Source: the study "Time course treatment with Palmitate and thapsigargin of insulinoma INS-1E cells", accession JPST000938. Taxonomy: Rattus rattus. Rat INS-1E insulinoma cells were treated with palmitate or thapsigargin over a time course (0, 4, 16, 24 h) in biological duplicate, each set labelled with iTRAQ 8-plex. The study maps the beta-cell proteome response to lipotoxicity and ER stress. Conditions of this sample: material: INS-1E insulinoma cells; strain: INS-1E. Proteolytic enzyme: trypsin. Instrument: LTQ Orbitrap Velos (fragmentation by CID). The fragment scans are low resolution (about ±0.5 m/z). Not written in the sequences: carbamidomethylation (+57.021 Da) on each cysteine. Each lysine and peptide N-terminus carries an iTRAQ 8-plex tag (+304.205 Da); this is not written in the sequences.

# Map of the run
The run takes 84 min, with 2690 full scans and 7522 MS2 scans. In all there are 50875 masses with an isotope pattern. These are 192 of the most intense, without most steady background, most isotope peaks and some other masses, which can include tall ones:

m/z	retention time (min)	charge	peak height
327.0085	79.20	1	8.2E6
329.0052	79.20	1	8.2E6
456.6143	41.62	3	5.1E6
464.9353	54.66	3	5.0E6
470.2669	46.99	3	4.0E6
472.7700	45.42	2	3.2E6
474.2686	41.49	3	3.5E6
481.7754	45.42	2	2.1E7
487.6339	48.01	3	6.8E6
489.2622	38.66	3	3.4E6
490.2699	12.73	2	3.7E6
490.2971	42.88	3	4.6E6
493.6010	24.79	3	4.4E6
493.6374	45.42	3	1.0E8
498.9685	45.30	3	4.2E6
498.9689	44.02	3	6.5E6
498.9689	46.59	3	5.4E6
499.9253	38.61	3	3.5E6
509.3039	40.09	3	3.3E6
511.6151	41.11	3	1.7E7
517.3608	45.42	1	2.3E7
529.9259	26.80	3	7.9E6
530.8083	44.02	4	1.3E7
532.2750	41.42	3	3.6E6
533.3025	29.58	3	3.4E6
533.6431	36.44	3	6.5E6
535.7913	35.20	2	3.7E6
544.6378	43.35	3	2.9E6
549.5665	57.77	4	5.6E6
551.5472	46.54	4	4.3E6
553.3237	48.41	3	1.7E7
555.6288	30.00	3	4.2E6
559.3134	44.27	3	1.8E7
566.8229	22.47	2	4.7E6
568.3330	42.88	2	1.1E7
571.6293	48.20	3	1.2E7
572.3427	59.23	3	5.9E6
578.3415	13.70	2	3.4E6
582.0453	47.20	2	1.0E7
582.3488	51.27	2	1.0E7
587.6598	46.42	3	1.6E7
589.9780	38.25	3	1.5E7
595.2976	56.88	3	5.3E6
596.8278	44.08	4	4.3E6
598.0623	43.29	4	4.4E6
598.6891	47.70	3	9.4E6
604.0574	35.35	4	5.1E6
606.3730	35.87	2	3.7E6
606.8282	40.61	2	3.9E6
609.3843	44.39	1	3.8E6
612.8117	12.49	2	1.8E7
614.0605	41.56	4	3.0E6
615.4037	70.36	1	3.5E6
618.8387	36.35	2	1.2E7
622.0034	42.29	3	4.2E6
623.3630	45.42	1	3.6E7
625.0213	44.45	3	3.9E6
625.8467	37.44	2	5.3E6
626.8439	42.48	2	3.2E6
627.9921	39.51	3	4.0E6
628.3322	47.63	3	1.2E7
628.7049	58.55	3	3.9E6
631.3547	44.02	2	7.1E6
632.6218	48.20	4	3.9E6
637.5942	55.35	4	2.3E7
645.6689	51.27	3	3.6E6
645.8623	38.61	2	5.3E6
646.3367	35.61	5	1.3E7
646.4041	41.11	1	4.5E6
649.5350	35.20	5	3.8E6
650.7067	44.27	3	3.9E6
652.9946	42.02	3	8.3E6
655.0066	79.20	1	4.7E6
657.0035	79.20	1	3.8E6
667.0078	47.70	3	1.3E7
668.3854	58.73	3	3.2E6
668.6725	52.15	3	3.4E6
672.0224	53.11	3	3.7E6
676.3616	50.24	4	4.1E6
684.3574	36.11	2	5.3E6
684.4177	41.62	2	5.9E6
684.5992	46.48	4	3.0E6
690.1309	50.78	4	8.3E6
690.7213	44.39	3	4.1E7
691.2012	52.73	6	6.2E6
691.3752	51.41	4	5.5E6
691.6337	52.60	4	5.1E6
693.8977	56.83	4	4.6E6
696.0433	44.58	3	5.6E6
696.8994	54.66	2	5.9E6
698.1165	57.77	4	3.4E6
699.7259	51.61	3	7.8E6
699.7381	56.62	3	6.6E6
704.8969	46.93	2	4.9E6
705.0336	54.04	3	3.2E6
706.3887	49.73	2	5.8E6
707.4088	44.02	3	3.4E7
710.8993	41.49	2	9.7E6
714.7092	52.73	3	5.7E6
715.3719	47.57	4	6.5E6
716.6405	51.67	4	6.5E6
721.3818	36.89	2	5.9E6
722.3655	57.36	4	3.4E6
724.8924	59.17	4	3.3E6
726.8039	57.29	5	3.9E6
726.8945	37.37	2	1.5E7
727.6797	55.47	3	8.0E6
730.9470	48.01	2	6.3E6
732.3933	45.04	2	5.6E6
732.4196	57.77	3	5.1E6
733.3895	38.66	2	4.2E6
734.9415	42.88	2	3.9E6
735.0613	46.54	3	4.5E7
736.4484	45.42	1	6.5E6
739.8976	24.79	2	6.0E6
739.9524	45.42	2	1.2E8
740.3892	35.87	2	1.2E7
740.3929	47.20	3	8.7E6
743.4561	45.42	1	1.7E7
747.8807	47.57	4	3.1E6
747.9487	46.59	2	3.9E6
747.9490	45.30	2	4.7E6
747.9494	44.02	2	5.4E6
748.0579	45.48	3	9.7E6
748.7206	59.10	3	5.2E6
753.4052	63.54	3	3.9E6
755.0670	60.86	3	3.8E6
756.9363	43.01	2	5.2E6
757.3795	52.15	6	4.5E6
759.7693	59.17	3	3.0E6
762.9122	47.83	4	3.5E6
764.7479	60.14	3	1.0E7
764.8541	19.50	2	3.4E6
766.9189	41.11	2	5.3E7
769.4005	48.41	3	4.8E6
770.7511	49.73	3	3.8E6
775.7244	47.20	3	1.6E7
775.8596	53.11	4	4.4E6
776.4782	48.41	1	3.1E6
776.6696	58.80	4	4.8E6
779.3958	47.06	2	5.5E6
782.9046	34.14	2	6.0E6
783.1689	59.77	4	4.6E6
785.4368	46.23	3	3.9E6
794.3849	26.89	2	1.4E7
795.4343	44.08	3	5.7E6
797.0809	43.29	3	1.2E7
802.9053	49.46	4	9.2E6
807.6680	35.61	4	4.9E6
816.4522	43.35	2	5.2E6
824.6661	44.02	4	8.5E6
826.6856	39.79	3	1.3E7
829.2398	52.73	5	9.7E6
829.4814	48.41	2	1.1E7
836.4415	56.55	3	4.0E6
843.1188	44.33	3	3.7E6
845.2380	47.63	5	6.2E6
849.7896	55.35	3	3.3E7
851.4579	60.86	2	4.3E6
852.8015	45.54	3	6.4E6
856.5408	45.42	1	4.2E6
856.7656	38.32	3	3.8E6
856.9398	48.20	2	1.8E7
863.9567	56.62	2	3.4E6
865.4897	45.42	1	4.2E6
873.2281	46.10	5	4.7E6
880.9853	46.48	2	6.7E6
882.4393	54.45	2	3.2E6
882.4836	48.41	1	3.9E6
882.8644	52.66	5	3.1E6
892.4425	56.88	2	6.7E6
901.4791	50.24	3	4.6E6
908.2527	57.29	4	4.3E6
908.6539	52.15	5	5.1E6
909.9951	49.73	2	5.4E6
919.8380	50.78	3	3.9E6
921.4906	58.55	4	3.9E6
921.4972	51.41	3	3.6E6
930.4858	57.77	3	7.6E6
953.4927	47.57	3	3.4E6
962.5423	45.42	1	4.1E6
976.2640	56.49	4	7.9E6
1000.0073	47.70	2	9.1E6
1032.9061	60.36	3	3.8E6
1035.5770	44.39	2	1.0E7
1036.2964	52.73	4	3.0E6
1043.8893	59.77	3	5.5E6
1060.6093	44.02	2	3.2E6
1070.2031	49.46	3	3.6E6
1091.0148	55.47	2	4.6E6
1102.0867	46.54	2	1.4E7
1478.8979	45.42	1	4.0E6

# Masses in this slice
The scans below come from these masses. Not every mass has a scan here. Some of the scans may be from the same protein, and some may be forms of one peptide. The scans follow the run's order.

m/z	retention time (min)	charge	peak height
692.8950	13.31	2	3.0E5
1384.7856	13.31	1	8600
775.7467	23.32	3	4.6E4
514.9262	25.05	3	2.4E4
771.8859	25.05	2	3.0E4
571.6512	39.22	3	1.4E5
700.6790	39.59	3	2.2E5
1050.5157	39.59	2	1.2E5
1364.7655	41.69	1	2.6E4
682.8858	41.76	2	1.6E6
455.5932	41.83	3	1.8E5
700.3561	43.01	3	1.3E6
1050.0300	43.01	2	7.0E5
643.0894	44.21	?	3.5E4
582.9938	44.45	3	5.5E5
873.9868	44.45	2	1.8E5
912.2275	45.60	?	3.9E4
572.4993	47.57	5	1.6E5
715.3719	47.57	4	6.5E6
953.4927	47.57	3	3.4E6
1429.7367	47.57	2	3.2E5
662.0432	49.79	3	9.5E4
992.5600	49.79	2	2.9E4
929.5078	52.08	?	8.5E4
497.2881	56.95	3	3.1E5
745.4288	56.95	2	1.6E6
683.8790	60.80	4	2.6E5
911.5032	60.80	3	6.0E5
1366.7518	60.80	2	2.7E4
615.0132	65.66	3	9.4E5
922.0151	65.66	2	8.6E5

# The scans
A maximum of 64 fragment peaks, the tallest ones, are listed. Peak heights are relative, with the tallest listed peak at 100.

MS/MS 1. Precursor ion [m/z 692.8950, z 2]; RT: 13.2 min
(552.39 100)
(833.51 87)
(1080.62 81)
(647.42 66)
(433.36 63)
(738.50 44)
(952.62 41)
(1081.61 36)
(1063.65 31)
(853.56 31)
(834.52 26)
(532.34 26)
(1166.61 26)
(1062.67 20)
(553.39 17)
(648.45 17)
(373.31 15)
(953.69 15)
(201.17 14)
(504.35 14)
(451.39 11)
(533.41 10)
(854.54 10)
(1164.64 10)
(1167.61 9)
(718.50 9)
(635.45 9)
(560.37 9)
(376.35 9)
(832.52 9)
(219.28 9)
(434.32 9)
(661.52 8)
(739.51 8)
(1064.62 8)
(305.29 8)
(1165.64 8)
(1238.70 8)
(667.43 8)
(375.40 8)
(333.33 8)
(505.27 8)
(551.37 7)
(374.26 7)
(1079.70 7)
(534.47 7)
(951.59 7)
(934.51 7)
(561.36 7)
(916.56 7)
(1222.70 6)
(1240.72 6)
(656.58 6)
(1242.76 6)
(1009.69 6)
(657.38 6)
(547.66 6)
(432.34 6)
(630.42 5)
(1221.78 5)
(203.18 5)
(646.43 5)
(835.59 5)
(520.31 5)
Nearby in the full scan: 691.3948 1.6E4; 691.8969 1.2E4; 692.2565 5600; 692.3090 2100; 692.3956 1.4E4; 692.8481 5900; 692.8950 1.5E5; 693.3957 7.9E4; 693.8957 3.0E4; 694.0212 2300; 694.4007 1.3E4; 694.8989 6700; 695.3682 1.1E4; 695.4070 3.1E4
Explained peaks: 552.39 -> y2 | 833.51 -> b5 | 647.42 -> b3 | 433.36 -> b1 | 738.50 -> y4 | 952.62 -> y6 | 853.56 -> y5 | 834.52 -> b5 iso1 | 532.34 -> b2 | 553.39 -> y2 iso1 | 648.45 -> b3 iso1 | 953.69 -> y6 iso1 | 504.35 -> a2 | 451.39 -> y1 | 533.41 -> b2 iso1 | 854.54 -> y5 iso1 | 718.50 -> b4 | 739.51 -> y4 iso1 | 667.43 -> y3 | 934.51 -> b6 | 916.56 -> b6-H2O | 630.42 -> b3-NH3
What it could be:
1) QVDADTK, 99%

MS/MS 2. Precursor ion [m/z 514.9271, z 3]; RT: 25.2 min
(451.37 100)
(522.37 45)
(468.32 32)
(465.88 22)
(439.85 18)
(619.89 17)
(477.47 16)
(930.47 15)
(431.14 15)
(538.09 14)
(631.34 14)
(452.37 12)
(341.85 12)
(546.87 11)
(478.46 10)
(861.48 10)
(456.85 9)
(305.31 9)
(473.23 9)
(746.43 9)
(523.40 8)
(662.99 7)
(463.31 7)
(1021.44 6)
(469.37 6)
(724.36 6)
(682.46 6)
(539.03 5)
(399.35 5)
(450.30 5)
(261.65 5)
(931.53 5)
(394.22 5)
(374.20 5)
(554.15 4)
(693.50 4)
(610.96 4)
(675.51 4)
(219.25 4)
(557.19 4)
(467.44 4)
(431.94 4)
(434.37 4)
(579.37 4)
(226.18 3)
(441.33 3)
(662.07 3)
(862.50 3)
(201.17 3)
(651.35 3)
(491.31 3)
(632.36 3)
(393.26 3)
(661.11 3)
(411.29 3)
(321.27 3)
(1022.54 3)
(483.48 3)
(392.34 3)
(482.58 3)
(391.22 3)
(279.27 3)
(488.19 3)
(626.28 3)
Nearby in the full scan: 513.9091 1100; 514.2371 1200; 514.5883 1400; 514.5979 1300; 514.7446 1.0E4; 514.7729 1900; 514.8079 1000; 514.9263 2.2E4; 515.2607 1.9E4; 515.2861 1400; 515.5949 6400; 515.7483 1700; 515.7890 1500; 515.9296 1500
Explained peaks: 451.37 -> y1 | 522.37 -> y2 | 468.32 -> b1 | 431.14 -> b4^2+ | 538.09 -> y6^2+ or b6-H2O^2+ | 631.34 -> b2 | 452.37 -> y1 iso1 | 341.85 -> y3^2+ | 546.87 -> b6^2+ | 861.48 -> b4 | 456.85 -> y5^2+ | 746.43 -> b3 | 523.40 -> y2 iso1 | 1021.44 -> b5 | 469.37 -> b1 iso1 | 682.46 -> y3 | 399.35 -> y4^2+ | 434.37 -> y1-NH3 | 226.18 -> y1^2+ | 862.50 -> b4 iso1 | 632.36 -> b2 iso1 | 1022.54 -> b5 iso1
What it could be:
1) YYDDCAK, 99%

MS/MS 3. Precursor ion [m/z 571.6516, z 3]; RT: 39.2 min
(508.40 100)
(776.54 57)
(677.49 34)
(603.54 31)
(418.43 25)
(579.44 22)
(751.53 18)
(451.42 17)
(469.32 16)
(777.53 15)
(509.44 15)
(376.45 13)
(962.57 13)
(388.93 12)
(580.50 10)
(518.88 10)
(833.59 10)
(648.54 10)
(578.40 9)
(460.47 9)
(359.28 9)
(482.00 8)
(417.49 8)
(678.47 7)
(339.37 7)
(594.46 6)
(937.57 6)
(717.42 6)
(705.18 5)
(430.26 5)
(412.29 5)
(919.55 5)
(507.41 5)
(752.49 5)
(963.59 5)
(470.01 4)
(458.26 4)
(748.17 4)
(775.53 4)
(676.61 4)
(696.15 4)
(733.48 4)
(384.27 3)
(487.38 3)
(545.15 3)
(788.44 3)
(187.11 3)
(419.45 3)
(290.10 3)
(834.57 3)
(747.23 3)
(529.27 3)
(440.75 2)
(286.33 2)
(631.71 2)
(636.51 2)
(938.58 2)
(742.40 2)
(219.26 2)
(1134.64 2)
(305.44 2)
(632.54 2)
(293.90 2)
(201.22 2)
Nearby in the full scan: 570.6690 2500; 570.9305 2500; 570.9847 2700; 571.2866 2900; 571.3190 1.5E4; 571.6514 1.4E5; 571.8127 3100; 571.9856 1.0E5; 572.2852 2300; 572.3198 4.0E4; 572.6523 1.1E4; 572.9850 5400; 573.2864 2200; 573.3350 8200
Explained peaks: 508.40 -> y2 | 776.54 -> b4 | 677.49 -> b3 | 603.54 -> b9^2+ | 418.43 -> b1 | 579.44 -> y3 | 751.53 -> y5 | 451.42 -> y1 | 469.32 -> y7^2+ | 777.53 -> b4 iso1 | 509.44 -> y2 iso1 | 376.45 -> y5^2+ | 962.57 -> b6 | 388.93 -> b4^2+ | 580.50 -> y3 iso1 | 518.88 -> y8^2+ | 833.59 -> b5 | 648.54 -> y10^2+ | 578.40 -> b2 | 460.47 -> y7-H2O^2+ | 482.00 -> b6^2+ | 417.49 -> b5^2+ | 678.47 -> b3 iso1 | 594.46 -> b9-H2O^2+ | 937.57 -> y7 | 919.55 -> y7-H2O | 752.49 -> y5 iso1 | 963.59 -> b6 iso1 | 419.45 -> b1 iso1 | 834.57 -> b5 iso1 | 440.75 -> y6^2+ | 636.51 -> y4 | 938.58 -> y7 iso1 | 1134.64 -> b8
What it could be:
1) ICVVGEN[Deamidated]GAGK, 98%

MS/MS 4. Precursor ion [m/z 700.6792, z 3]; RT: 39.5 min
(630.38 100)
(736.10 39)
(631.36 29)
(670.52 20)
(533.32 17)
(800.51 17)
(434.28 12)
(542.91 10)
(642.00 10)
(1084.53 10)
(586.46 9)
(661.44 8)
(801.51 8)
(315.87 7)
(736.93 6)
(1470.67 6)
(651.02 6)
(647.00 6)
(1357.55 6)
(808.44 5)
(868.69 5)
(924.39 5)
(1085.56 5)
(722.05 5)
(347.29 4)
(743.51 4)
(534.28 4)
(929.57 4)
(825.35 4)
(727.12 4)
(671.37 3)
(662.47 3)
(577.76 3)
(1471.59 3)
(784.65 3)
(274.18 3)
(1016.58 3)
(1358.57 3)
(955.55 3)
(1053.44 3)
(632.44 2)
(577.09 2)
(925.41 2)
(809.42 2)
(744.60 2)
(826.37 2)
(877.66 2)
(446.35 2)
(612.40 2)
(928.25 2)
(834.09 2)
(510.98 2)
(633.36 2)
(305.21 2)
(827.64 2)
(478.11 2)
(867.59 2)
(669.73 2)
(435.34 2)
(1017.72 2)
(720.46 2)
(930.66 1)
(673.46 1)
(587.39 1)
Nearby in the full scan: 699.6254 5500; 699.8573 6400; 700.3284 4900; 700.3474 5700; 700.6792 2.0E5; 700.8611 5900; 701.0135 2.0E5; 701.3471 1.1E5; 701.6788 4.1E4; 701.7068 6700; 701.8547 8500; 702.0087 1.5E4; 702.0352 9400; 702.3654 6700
Explained peaks: 630.38 -> y6 | 736.10 -> b10^2+ | 631.36 -> y6 iso1 | 670.52 -> b9-H2O^2+ | 533.32 -> y5 or b2 | 800.51 -> y8 | 434.28 -> b1 | 542.91 -> b6^2+ | 642.00 -> b8-H2O^2+ | 1084.53 -> b6 | 586.46 -> b7^2+ | 661.44 -> b3 | 801.51 -> y8 iso1 | 315.87 -> y6^2+ | 1470.67 -> b10 | 651.02 -> b8^2+ | 647.00 -> y12^2+ | 1357.55 -> b9 | 808.44 -> b4 | 1085.56 -> b6 iso1 | 347.29 -> y3 | 743.51 -> y7 | 929.57 -> y9 | 662.47 -> b3 iso1 | 1471.59 -> b10 iso1 | 1016.58 -> y10 | 1358.57 -> b9 iso1 | 955.55 -> b5 | 809.42 -> b4 iso1 | 744.60 -> y7 iso1 | 435.34 -> b1 iso1 | 1017.72 -> y10 iso1 | 930.66 -> y9 iso1
What it could be:
1) EVQM[Oxidation]M[Oxidation]ESEGLPSVTAR, 99%

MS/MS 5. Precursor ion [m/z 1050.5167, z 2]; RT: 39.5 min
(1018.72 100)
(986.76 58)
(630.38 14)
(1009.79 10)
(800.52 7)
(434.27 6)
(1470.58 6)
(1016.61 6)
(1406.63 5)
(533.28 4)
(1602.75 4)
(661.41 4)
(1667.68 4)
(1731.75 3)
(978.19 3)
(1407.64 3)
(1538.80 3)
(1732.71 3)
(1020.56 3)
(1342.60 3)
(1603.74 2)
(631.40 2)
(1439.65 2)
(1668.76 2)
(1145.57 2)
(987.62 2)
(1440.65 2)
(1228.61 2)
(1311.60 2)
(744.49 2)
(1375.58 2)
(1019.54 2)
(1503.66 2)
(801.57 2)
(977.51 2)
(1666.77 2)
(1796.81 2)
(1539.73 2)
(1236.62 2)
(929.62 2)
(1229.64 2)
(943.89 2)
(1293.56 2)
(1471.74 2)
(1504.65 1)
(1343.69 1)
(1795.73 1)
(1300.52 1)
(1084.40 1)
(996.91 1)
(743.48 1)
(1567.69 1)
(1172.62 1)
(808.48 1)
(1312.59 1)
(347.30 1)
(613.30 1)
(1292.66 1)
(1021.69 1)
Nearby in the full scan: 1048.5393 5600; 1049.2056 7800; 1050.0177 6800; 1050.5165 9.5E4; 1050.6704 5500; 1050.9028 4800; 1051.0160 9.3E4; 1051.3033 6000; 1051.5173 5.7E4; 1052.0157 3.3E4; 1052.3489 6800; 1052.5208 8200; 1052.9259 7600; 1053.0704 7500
The same neutral mass as scan 4, in a different charge state and at about the same time. Shared peaks include scan 4's b1, b3, b4, b10, y6, y7, y8 and y10.
Explained peaks: 630.38 -> y6 | 800.52 -> y8 | 434.27 -> b1 | 1470.58 -> b10 | 1016.61 -> y10 | 661.41 -> b3 | 631.40 -> y6 iso1 | 1439.65 -> y13 | 1145.57 -> y11 | 1440.65 -> y13 iso1 | 801.57 -> y8 iso1 | 1471.74 -> b10 iso1 | 743.48 -> y7 | 808.48 -> b4
What it could be:
1) EVQM[Oxidation]M[Oxidation]ESEGLPSVTAR, 99%

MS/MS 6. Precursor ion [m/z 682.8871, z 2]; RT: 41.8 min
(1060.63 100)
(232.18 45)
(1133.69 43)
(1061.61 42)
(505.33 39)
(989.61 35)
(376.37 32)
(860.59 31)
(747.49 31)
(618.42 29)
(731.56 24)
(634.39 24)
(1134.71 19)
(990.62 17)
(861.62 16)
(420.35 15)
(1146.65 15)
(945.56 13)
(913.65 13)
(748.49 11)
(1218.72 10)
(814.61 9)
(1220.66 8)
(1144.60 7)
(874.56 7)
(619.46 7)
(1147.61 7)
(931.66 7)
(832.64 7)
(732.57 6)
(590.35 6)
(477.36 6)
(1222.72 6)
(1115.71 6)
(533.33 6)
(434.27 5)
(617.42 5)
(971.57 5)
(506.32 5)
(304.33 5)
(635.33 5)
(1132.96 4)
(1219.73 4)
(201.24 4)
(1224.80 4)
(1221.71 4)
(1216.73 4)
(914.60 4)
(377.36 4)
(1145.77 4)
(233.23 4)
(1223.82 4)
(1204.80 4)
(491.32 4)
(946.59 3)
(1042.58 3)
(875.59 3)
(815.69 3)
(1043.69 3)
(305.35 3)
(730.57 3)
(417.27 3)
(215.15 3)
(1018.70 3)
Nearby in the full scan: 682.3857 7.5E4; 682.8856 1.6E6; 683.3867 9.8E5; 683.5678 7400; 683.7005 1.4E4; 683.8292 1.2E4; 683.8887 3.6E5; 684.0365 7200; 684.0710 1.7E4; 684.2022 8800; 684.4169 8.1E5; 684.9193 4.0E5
Explained peaks: 232.18 -> y2 | 1133.69 -> b8 | 505.33 -> b2 | 989.61 -> y9 | 376.37 -> b1 | 860.59 -> y8 | 747.49 -> y7 | 618.42 -> b3 | 731.56 -> b4 | 634.39 -> y6 | 1134.71 -> b8 iso1 | 990.62 -> y9 iso1 | 861.62 -> y8 iso1 | 913.65 -> b6-H2O | 748.49 -> y7 iso1 | 814.61 -> b5-H2O | 619.46 -> b3 iso1 | 931.66 -> b6 | 832.64 -> b5 | 732.57 -> b4 iso1 | 477.36 -> a2 | 1115.71 -> b8-H2O | 533.33 -> y5 | 434.27 -> y4 | 617.42 -> y6-NH3 | 971.57 -> y9-H2O | 506.32 -> b2 iso1 | 635.33 -> y6 iso1 | 914.60 -> b6-H2O iso1 | 377.36 -> b1 iso1 | 815.69 -> b5-H2O iso1 | 417.27 -> y4-NH3 | 215.15 -> y2-NH3 | 1018.70 -> b7
What it could be:
1) AEIITVSDGR, 99%

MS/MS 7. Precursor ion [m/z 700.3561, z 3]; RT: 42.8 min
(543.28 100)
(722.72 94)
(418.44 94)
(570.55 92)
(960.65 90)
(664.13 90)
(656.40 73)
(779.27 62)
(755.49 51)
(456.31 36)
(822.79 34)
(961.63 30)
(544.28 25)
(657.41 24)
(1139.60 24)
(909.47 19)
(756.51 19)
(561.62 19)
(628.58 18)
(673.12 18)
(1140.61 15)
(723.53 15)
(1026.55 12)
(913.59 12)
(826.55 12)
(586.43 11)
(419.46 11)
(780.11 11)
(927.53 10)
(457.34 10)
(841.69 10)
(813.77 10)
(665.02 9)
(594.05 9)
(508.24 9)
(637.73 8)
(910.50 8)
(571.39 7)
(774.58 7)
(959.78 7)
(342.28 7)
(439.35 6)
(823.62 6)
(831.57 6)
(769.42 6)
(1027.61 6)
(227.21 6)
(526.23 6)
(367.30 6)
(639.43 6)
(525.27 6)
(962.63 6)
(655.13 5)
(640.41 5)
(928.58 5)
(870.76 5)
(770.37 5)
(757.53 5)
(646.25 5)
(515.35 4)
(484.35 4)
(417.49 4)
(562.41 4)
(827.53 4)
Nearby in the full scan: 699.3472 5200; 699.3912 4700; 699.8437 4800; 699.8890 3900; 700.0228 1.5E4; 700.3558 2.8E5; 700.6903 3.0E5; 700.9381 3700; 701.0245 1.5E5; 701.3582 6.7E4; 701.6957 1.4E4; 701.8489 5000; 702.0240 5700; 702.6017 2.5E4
Explained peaks: 543.28 -> y5 | 722.72 -> b12^2+ | 418.44 -> b1 | 570.55 -> y11^2+ | 960.65 -> b7 | 656.40 -> y6 | 779.27 -> b13^2+ | 755.49 -> y7 | 456.31 -> y4 | 822.79 -> b14^2+ | 961.63 -> b7 iso1 | 544.28 -> y5 iso1 | 657.41 -> y6 iso1 | 1139.60 -> y11 | 756.51 -> y7 iso1 | 561.62 -> y11-H2O^2+ | 628.58 -> b10-H2O^2+ | 673.12 -> b11^2+ | 1140.61 -> y11 iso1 | 913.59 -> y9 | 826.55 -> y8 | 586.43 -> b3 | 419.46 -> b1 iso1 | 841.69 -> y17^2+ | 813.77 -> b14-H2O^2+ | 594.05 -> b9^2+ | 774.58 -> b5 | 342.28 -> y3 | 439.35 -> y4-NH3 | 831.57 -> b6 | 526.23 -> y5-NH3 | 639.43 -> y6-NH3 | 525.27 -> y5-H2O | 870.76 -> b15-H2O^2+ | 515.35 -> b2 | 827.53 -> y8 iso1
What it could be:
1) LPATSGEPESAVISNGEH, 99%

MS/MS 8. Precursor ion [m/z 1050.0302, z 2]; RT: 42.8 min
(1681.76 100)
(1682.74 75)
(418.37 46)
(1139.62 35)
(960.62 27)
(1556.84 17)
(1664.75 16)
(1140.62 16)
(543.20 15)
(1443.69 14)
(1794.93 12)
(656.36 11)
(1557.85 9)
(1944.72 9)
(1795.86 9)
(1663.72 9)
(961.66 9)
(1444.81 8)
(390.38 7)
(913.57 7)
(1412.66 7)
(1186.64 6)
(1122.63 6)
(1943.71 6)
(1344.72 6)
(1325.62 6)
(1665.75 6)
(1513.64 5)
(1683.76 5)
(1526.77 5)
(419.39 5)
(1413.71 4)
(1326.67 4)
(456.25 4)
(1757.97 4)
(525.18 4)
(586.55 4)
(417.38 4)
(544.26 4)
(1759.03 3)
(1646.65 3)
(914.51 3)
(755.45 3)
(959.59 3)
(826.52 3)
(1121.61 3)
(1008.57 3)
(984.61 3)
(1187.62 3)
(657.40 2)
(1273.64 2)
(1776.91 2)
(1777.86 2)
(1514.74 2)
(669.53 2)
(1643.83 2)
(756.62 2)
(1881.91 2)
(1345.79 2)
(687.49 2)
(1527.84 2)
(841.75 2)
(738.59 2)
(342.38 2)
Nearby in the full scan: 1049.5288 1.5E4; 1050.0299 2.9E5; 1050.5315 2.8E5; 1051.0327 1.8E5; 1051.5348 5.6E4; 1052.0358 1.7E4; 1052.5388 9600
The same neutral mass as scan 7, at another charge and at about the same time. Shared peaks include scan 7's b7, y4, y5, y6, y7, y8, y9 and y11.
Explained peaks: 1681.76 -> y17 | 1682.74 -> y17 iso1 | 418.37 -> b1 | 1139.62 -> y11 | 960.62 -> b7 | 1556.84 -> b13 | 1664.75 -> y17-NH3 | 1140.62 -> y11 iso1 | 543.20 -> y5 | 1443.69 -> b12 | 656.36 -> y6 | 1557.85 -> b13 iso1 | 1663.72 -> y17-H2O | 961.66 -> b7 iso1 | 1444.81 -> b12 iso1 | 390.38 -> a1 | 913.57 -> y9 | 1412.66 -> y14 | 1186.64 -> b9 | 1122.63 -> y11-NH3 | 1344.72 -> b11 | 1325.62 -> y13 | 1665.75 -> y17-NH3 iso1 | 1513.64 -> y15 | 419.39 -> b1 iso1 | 1413.71 -> y14 iso1 | 456.25 -> y4 | 1757.97 -> b15 | 525.18 -> y5-H2O | 586.55 -> b3 | 544.26 -> y5 iso1 | 1759.03 -> b15 iso1 | 914.51 -> y9 iso1 | 755.45 -> y7 | 826.52 -> y8 | 1121.61 -> y11-H2O | 1187.62 -> b9 iso1 | 657.40 -> y6 iso1 | 1273.64 -> b10 | 1514.74 -> y15 iso1 | 669.53 -> b4-H2O | 1643.83 -> b14 | 1345.79 -> b11 iso1 | 687.49 -> b4
What it could be:
1) LPATSGEPESAVISNGEH, 99%

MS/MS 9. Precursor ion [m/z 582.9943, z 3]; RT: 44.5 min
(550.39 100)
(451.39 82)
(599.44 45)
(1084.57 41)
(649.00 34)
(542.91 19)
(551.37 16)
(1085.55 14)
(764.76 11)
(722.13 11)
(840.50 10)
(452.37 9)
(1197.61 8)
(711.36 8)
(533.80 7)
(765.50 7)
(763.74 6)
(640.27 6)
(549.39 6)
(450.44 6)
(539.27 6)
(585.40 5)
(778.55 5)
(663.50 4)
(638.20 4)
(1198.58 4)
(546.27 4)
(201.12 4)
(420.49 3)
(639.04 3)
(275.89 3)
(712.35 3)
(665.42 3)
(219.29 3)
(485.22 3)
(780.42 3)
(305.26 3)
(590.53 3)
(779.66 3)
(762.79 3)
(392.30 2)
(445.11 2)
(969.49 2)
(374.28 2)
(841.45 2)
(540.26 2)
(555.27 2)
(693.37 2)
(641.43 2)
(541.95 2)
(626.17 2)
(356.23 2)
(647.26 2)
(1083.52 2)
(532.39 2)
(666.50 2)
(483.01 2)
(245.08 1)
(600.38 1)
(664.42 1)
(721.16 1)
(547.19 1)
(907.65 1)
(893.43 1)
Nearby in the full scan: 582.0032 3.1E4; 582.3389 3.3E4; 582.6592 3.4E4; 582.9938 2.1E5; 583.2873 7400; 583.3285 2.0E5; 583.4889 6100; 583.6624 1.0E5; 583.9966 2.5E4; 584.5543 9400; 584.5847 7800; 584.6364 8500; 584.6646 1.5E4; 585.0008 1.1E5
Explained peaks: 550.39 -> y2 | 451.39 -> y1 | 599.44 -> b8^2+ | 1084.57 -> b7 | 649.00 -> b9^2+ | 542.91 -> b7^2+ | 551.37 -> y2 iso1 | 1085.55 -> b7 iso1 | 840.50 -> b5 | 452.37 -> y1 iso1 | 1197.61 -> b8 | 711.36 -> b4 | 533.80 -> b7-H2O^2+ | 539.27 -> b2 | 778.55 -> y4 | 663.50 -> y3 | 1198.58 -> b8 iso1 | 275.89 -> y2^2+ | 712.35 -> b4 iso1 | 485.22 -> b6^2+ | 779.66 -> y4 iso1 | 392.30 -> b1 | 969.49 -> b6 | 841.45 -> b5 iso1 | 540.26 -> b2 iso1 | 664.42 -> y3 iso1 | 907.65 -> y5
What it could be:
1) SFTAEEDIVK, 99%

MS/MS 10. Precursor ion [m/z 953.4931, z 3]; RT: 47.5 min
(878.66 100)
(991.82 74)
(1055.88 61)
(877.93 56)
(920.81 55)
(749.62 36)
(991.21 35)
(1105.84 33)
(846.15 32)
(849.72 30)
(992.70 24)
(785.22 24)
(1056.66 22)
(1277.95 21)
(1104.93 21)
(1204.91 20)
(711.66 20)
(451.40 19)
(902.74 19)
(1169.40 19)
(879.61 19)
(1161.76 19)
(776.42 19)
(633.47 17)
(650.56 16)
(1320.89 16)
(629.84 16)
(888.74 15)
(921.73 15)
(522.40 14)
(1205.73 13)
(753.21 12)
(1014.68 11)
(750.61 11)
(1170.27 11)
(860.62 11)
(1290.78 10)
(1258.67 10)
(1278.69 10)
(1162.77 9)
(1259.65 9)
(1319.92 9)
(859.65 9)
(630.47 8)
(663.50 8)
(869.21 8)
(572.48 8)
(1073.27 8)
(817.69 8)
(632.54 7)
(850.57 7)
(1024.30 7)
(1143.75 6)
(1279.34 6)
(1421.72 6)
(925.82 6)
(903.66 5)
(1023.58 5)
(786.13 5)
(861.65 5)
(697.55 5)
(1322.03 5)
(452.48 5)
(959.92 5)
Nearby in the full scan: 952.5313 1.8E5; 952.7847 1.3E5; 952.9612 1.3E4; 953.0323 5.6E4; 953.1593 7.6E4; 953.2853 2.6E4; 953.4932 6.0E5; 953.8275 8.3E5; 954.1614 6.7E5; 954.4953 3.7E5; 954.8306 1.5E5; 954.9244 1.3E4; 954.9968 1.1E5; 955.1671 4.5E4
Explained peaks: 878.66 -> y5 | 991.82 -> y6 or y14^2+ | 1055.88 -> b16^2+ | 877.93 -> b13^2+ | 749.62 -> y4 | 991.21 -> b15^2+ | 849.72 -> b12^2+ | 785.22 -> b11^2+ | 1104.93 -> y7 | 1204.91 -> b19^2+ or y18-H2O^2+ | 711.66 -> b10^2+ | 451.40 -> y1 | 1169.40 -> b18^2+ | 879.61 -> y5 iso1 | 1161.76 -> y8 | 633.47 -> y3-NH3 | 650.56 -> y3 | 629.84 -> b9^2+ | 522.40 -> y2 | 1014.68 -> b7 | 750.61 -> y4 iso1 | 860.62 -> y5-H2O or b6-NH3 | 1290.78 -> y9 | 1258.67 -> b9 | 1162.77 -> y8 iso1 | 1259.65 -> b9 iso1 | 859.65 -> b6-H2O | 663.50 -> b4 | 869.21 -> b13-H2O^2+ | 632.54 -> y3-H2O | 1143.75 -> b8 | 1421.72 -> b10 | 452.48 -> y1 iso1
What it could be:
1) GATELTHEDYM[Oxidation]EGILEVQAK, 99%

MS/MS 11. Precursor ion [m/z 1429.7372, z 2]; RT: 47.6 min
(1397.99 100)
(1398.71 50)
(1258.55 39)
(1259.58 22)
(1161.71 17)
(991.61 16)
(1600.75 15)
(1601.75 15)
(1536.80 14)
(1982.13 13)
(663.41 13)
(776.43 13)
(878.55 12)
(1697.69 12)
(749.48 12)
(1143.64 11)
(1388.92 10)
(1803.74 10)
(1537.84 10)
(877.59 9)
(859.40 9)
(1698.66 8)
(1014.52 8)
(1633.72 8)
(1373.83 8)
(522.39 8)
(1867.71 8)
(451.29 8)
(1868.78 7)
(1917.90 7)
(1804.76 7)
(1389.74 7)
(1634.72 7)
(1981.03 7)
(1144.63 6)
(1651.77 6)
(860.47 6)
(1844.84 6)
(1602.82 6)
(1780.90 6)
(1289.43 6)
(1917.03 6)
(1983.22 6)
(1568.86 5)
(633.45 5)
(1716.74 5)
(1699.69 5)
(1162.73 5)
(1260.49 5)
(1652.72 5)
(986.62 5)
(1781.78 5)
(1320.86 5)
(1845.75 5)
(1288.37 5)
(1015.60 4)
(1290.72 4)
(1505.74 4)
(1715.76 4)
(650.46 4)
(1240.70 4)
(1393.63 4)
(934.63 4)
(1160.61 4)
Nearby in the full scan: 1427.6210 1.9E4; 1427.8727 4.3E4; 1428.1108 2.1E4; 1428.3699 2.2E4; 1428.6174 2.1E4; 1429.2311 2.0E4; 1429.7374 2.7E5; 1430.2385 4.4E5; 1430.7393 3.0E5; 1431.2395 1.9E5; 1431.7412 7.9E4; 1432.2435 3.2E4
Same neutral mass as scan 10, at another charge and at about the same time. The peaks in common include that scan's b9, y1, y2, y3, y4, y5, y8 and y9.
Explained peaks: 1258.55 -> b9 | 1259.58 -> b9 iso1 | 1161.71 -> y8 | 991.61 -> y6 | 1600.75 -> y11 | 1601.75 -> y11 iso1 | 1982.13 -> y14 | 663.41 -> b4 | 776.43 -> b5 | 878.55 -> y5 | 1697.69 -> b12 | 749.48 -> y4 | 1143.64 -> b8 | 877.59 -> b6 | 859.40 -> b6-H2O | 1698.66 -> b12 iso1 | 1014.52 -> b7 | 522.39 -> y2 | 451.29 -> y1 | 1981.03 -> b15 | 1844.84 -> y13 | 1983.22 -> y14 iso1 | 1568.86 -> b11 | 633.45 -> y3-NH3 | 1716.74 -> y12 iso1 | 1162.73 -> y8 iso1 | 986.62 -> a7 | 1845.75 -> y13 iso1 | 1015.60 -> b7 iso1 | 1290.72 -> y9 | 1715.76 -> y12 | 650.46 -> y3 | 1240.70 -> b9-H2O | 1393.63 -> a10
What it could be:
1) GATELTHEDYM[Oxidation]EGILEVQAK, 99%

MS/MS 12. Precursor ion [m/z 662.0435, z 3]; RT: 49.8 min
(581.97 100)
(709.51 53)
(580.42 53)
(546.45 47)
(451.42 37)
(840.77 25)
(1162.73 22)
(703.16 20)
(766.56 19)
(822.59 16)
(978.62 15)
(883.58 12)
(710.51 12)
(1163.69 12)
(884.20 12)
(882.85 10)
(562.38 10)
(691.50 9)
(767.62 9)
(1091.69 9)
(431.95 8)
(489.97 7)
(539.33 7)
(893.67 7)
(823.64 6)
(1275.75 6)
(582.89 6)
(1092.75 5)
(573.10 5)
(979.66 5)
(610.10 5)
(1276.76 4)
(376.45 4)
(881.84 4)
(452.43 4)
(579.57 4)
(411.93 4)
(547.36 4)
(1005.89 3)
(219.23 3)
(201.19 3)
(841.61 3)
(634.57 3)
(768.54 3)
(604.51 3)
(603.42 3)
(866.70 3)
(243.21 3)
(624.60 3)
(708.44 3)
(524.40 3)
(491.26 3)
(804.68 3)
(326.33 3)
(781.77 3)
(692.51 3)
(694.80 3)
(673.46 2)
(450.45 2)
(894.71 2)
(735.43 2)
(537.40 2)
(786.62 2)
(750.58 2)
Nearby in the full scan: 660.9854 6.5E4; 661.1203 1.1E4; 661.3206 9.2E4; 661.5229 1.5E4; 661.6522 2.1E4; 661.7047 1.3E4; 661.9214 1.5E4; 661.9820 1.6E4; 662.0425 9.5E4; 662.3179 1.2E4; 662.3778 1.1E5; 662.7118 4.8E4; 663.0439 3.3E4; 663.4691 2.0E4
Explained peaks: 581.97 -> b8^2+ | 709.51 -> y3 | 580.42 -> y2 | 546.45 -> b7^2+ | 451.42 -> y1 | 1162.73 -> b8 | 703.16 -> b10^2+ | 766.56 -> b4 | 822.59 -> y4 | 978.62 -> b6 | 710.51 -> y3 iso1 | 1163.69 -> b8 iso1 | 562.38 -> y2-H2O | 691.50 -> y3-H2O | 1091.69 -> b7 | 489.97 -> b6^2+ | 539.33 -> b2 | 893.67 -> y5 | 823.64 -> y4 iso1 | 1275.75 -> b9 | 1092.75 -> b7 iso1 | 979.66 -> b6 iso1 | 610.10 -> y8^2+ | 1276.76 -> b9 iso1 | 376.45 -> b1 | 452.43 -> y1 iso1 | 411.93 -> y4^2+ | 634.57 -> b3-H2O | 894.71 -> y5 iso1 | 537.40 -> b7-H2O^2+
What it could be:
1) AYINPDLALEEK, 99%

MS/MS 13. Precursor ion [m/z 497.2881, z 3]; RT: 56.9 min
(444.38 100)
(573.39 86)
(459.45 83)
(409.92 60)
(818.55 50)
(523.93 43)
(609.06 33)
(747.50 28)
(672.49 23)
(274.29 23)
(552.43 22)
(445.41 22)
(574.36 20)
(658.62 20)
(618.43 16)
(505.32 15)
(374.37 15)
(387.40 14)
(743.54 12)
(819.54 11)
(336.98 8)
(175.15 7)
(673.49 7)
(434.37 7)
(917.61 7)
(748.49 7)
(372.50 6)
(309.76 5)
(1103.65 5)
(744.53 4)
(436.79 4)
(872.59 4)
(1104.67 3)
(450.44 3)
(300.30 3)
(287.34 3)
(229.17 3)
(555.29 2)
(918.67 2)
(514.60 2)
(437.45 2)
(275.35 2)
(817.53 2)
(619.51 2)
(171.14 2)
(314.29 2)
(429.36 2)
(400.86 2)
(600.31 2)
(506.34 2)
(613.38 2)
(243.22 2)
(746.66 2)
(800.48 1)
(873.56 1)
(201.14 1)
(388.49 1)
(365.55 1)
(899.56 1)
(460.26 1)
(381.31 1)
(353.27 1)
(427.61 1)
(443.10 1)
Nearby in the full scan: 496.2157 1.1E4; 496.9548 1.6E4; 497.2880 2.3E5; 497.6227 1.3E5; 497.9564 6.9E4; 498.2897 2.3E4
Explained peaks: 444.38 -> y4 | 573.39 -> y5 | 459.45 -> b6^2+ | 409.92 -> b5^2+ | 818.55 -> b5 | 523.93 -> b7^2+ | 609.06 -> b9^2+ | 747.50 -> b4 | 672.49 -> y6 | 274.29 -> y2 | 552.43 -> b8^2+ | 445.41 -> y4 iso1 | 574.36 -> y5 iso1 | 658.62 -> b10^2+ | 618.43 -> b3 | 505.32 -> b2 | 374.37 -> b4^2+ | 387.40 -> y3 | 743.54 -> y7 | 819.54 -> b5 iso1 | 336.98 -> y6^2+ | 175.15 -> y1 | 673.49 -> y6 iso1 | 434.37 -> b1 | 917.61 -> b6 | 748.49 -> b4 iso1 | 372.50 -> y7^2+ | 1103.65 -> b8 | 744.53 -> y7 iso1 | 436.79 -> y8^2+ | 872.59 -> y8 | 1104.67 -> b8 iso1 | 450.44 -> b6-H2O^2+ | 287.34 -> y5^2+ | 918.67 -> b6 iso1 | 619.51 -> b3 iso1 | 506.34 -> b2 iso1 | 873.56 -> y8 iso1 | 388.49 -> y3 iso1
What it could be:
1) EALEAVEGLVR, 99%

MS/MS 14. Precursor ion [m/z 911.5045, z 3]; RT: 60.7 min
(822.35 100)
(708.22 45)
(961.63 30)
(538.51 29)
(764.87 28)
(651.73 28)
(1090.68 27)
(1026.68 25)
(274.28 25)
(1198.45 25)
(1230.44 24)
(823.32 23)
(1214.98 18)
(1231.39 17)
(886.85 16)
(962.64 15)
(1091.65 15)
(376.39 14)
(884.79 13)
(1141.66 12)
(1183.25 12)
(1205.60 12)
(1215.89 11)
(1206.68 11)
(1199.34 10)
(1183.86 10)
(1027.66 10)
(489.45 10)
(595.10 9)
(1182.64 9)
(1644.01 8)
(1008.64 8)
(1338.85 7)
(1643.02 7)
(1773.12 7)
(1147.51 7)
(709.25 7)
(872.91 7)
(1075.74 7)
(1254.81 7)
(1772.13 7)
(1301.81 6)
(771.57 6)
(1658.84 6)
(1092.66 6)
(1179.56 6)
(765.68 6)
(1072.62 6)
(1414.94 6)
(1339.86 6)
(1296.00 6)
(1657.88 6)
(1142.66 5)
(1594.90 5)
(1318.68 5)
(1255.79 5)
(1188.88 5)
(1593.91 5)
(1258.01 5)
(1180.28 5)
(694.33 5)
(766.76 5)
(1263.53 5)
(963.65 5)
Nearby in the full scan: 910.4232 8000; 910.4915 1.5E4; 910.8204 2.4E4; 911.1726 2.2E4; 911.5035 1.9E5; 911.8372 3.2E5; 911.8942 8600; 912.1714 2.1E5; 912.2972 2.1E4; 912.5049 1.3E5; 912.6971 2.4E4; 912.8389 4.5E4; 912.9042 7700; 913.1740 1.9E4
Explained peaks: 822.35 -> b12^2+ | 708.22 -> b10^2+ | 961.63 -> y8 | 538.51 -> b7^2+ | 764.87 -> b11^2+ | 651.73 -> b9^2+ | 1090.68 -> y9 | 274.28 -> y2 | 1230.44 -> b19^2+ | 886.85 -> b13^2+ | 962.64 -> y8 iso1 | 1091.65 -> y9 iso1 | 376.39 -> b1 | 1205.60 -> y10 | 1206.68 -> y10 iso1 | 489.45 -> b2 | 595.10 -> b8^2+ or y10-NH3^2+ | 1644.01 -> b12 iso1 | 1643.02 -> b12 | 1075.74 -> b7 | 1772.13 -> b13 | 1658.84 -> y14 iso1 | 1072.62 -> y9-H2O | 1414.94 -> b10 | 1657.88 -> y14 | 1318.68 -> y11 | 1188.88 -> b8
What it could be:
1) ALFARPDLLLLDEPTNM[Oxidation]LDVR, 99%

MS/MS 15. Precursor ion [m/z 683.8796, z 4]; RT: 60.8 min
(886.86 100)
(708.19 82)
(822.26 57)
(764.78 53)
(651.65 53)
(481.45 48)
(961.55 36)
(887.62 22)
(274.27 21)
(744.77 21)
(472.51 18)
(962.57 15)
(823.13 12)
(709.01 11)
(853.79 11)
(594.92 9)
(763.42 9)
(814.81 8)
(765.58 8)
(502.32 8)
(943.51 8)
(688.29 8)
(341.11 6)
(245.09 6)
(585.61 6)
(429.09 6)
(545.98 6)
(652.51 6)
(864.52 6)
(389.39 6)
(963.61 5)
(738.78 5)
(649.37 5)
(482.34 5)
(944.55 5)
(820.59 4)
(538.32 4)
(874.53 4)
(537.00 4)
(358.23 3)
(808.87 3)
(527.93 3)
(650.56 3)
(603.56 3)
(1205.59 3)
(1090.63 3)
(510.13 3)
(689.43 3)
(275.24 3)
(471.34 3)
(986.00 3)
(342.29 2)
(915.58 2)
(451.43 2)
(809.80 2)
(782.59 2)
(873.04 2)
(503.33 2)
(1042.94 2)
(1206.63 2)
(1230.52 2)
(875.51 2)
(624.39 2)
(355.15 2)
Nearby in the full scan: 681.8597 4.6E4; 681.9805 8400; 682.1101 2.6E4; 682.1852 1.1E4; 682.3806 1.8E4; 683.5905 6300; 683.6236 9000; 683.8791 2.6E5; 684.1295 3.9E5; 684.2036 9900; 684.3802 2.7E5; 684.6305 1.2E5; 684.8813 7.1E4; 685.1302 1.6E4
Same neutral mass as scan 14, in a different charge state and at about the same time. Shared peaks include that scan's b9^2+, b10^2+, b11^2+, b12^2+, y2, y8, y9 and y10.
Explained peaks: 886.86 -> b13^2+ or y15^2+ | 708.19 -> b10^2+ | 822.26 -> b12^2+ | 764.78 -> b11^2+ | 651.65 -> b9^2+ | 961.55 -> y8 | 274.27 -> y2 | 962.57 -> y8 iso1 | 594.92 -> b8^2+ or y10-NH3^2+ | 763.42 -> y6 | 502.32 -> y4 | 545.98 -> y9^2+ | 864.52 -> y7 | 389.39 -> y3 | 649.37 -> y5 | 538.32 -> b7^2+ | 603.56 -> y10^2+ | 1205.59 -> y10 | 1090.63 -> y9 | 471.34 -> b2-H2O | 503.33 -> y4 iso1 | 1206.63 -> y10 iso1
What it could be:
1) ALFARPDLLLLDEPTNM[Oxidation]LDVR, 99%

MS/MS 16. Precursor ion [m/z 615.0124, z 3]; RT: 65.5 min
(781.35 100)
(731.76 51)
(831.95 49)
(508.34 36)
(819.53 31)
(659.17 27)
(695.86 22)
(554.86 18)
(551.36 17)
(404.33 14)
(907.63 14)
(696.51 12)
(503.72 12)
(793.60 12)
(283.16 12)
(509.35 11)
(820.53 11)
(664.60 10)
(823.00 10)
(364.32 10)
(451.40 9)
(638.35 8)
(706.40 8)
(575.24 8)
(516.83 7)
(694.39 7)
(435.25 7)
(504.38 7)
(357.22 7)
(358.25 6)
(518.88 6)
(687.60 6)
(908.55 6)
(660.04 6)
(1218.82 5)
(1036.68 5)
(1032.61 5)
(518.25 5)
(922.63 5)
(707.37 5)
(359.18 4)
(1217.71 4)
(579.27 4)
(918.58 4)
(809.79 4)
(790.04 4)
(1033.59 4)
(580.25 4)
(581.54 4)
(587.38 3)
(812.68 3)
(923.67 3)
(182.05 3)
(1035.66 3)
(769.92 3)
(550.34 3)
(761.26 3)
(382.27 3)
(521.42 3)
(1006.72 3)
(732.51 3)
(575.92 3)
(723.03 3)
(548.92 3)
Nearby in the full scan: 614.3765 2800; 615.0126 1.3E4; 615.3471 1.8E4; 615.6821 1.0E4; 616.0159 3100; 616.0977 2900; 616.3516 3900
Explained peaks: 781.35 -> b11^2+ | 731.76 -> b10^2+ | 831.95 -> b12^2+ | 819.53 -> y7-H2O | 695.86 -> b9^2+ | 551.36 -> b2 or b7-H2O^2+ | 404.33 -> b1 | 907.63 -> b5 | 503.72 -> b6^2+ | 793.60 -> b4 | 283.16 -> y2 | 820.53 -> y7-H2O iso1 | 664.60 -> b3 | 364.32 -> y3-H2O | 706.40 -> y6-H2O | 435.25 -> y4-H2O | 908.55 -> b5 iso1 | 1032.61 -> y9-H2O | 918.58 -> y8-H2O | 182.05 -> y1 | 550.34 -> y5-H2O | 382.27 -> y3 | 1006.72 -> b6
What it could be:
1) VFLENVIRDAVTY, 99%

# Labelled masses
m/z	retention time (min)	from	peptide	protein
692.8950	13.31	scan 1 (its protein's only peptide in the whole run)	QVDADTK	Smarcc2 (rests on one peptide)
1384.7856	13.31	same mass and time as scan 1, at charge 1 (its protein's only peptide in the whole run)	QVDADTK	Smarcc2 (rests on one peptide)
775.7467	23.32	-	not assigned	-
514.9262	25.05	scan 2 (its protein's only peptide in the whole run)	YYDDCAK	Ppip5k2 (rests on one peptide)
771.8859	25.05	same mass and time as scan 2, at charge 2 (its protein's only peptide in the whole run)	YYDDCAK	Ppip5k2 (rests on one peptide)
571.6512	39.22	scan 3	ICVVGEN[Deamidated]GAGK	Abcf3
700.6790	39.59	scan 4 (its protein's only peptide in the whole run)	EVQM[Oxidation]M[Oxidation]ESEGLPSVTAR	Golgb1 (rests on one peptide)
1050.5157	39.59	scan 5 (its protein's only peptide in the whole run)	EVQM[Oxidation]M[Oxidation]ESEGLPSVTAR	Golgb1 (rests on one peptide)
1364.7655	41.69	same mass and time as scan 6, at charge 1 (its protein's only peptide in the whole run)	AEIITVSDGR	Vps25 (rests on one peptide)
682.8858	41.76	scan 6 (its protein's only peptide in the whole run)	AEIITVSDGR	Vps25 (rests on one peptide)
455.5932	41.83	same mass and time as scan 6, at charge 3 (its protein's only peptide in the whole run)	AEIITVSDGR	Vps25 (rests on one peptide)
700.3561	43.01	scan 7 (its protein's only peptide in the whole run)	LPATSGEPESAVISNGEH	Hmgcs1 (rests on one peptide)
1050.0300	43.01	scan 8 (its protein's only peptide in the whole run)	LPATSGEPESAVISNGEH	Hmgcs1 (rests on one peptide)
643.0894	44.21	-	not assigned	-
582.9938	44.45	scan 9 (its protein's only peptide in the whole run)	SFTAEEDIVK	Ap3b2 (rests on one peptide)
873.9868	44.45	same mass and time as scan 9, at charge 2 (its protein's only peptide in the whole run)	SFTAEEDIVK	Ap3b2 (rests on one peptide)
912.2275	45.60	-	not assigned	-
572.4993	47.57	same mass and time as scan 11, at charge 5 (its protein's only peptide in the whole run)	GATELTHEDYM[Oxidation]EGILEVQAK	Psmc3 (rests on one peptide)
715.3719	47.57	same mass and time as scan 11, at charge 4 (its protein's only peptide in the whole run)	GATELTHEDYM[Oxidation]EGILEVQAK	Psmc3 (rests on one peptide)
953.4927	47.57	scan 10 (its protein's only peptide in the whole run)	GATELTHEDYM[Oxidation]EGILEVQAK	Psmc3 (rests on one peptide)
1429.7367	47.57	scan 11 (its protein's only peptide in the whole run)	GATELTHEDYM[Oxidation]EGILEVQAK	Psmc3 (rests on one peptide)
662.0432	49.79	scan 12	AYINPDLALEEK	Stip1
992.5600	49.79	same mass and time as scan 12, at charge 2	AYINPDLALEEK	Stip1
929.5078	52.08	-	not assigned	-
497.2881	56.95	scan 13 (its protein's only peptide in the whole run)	EALEAVEGLVR	Ckap5 (rests on one peptide)
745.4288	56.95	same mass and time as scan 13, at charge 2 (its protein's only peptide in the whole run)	EALEAVEGLVR	Ckap5 (rests on one peptide)
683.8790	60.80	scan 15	ALFARPDLLLLDEPTNM[Oxidation]LDVR	Abcf3
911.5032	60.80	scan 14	ALFARPDLLLLDEPTNM[Oxidation]LDVR	Abcf3
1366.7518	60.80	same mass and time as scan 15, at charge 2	ALFARPDLLLLDEPTNM[Oxidation]LDVR	Abcf3
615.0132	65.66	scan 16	VFLENVIRDAVTY	H4c2
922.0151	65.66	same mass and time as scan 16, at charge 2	VFLENVIRDAVTY	H4c2

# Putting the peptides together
- Scans 3, 14 and 15: 2 peptides of ATP-binding cassette sub-family F member 3 (Abcf3, Q66H39, Rattus norvegicus). These scans cover residues 341-361 and 521-531 of its 709 residues.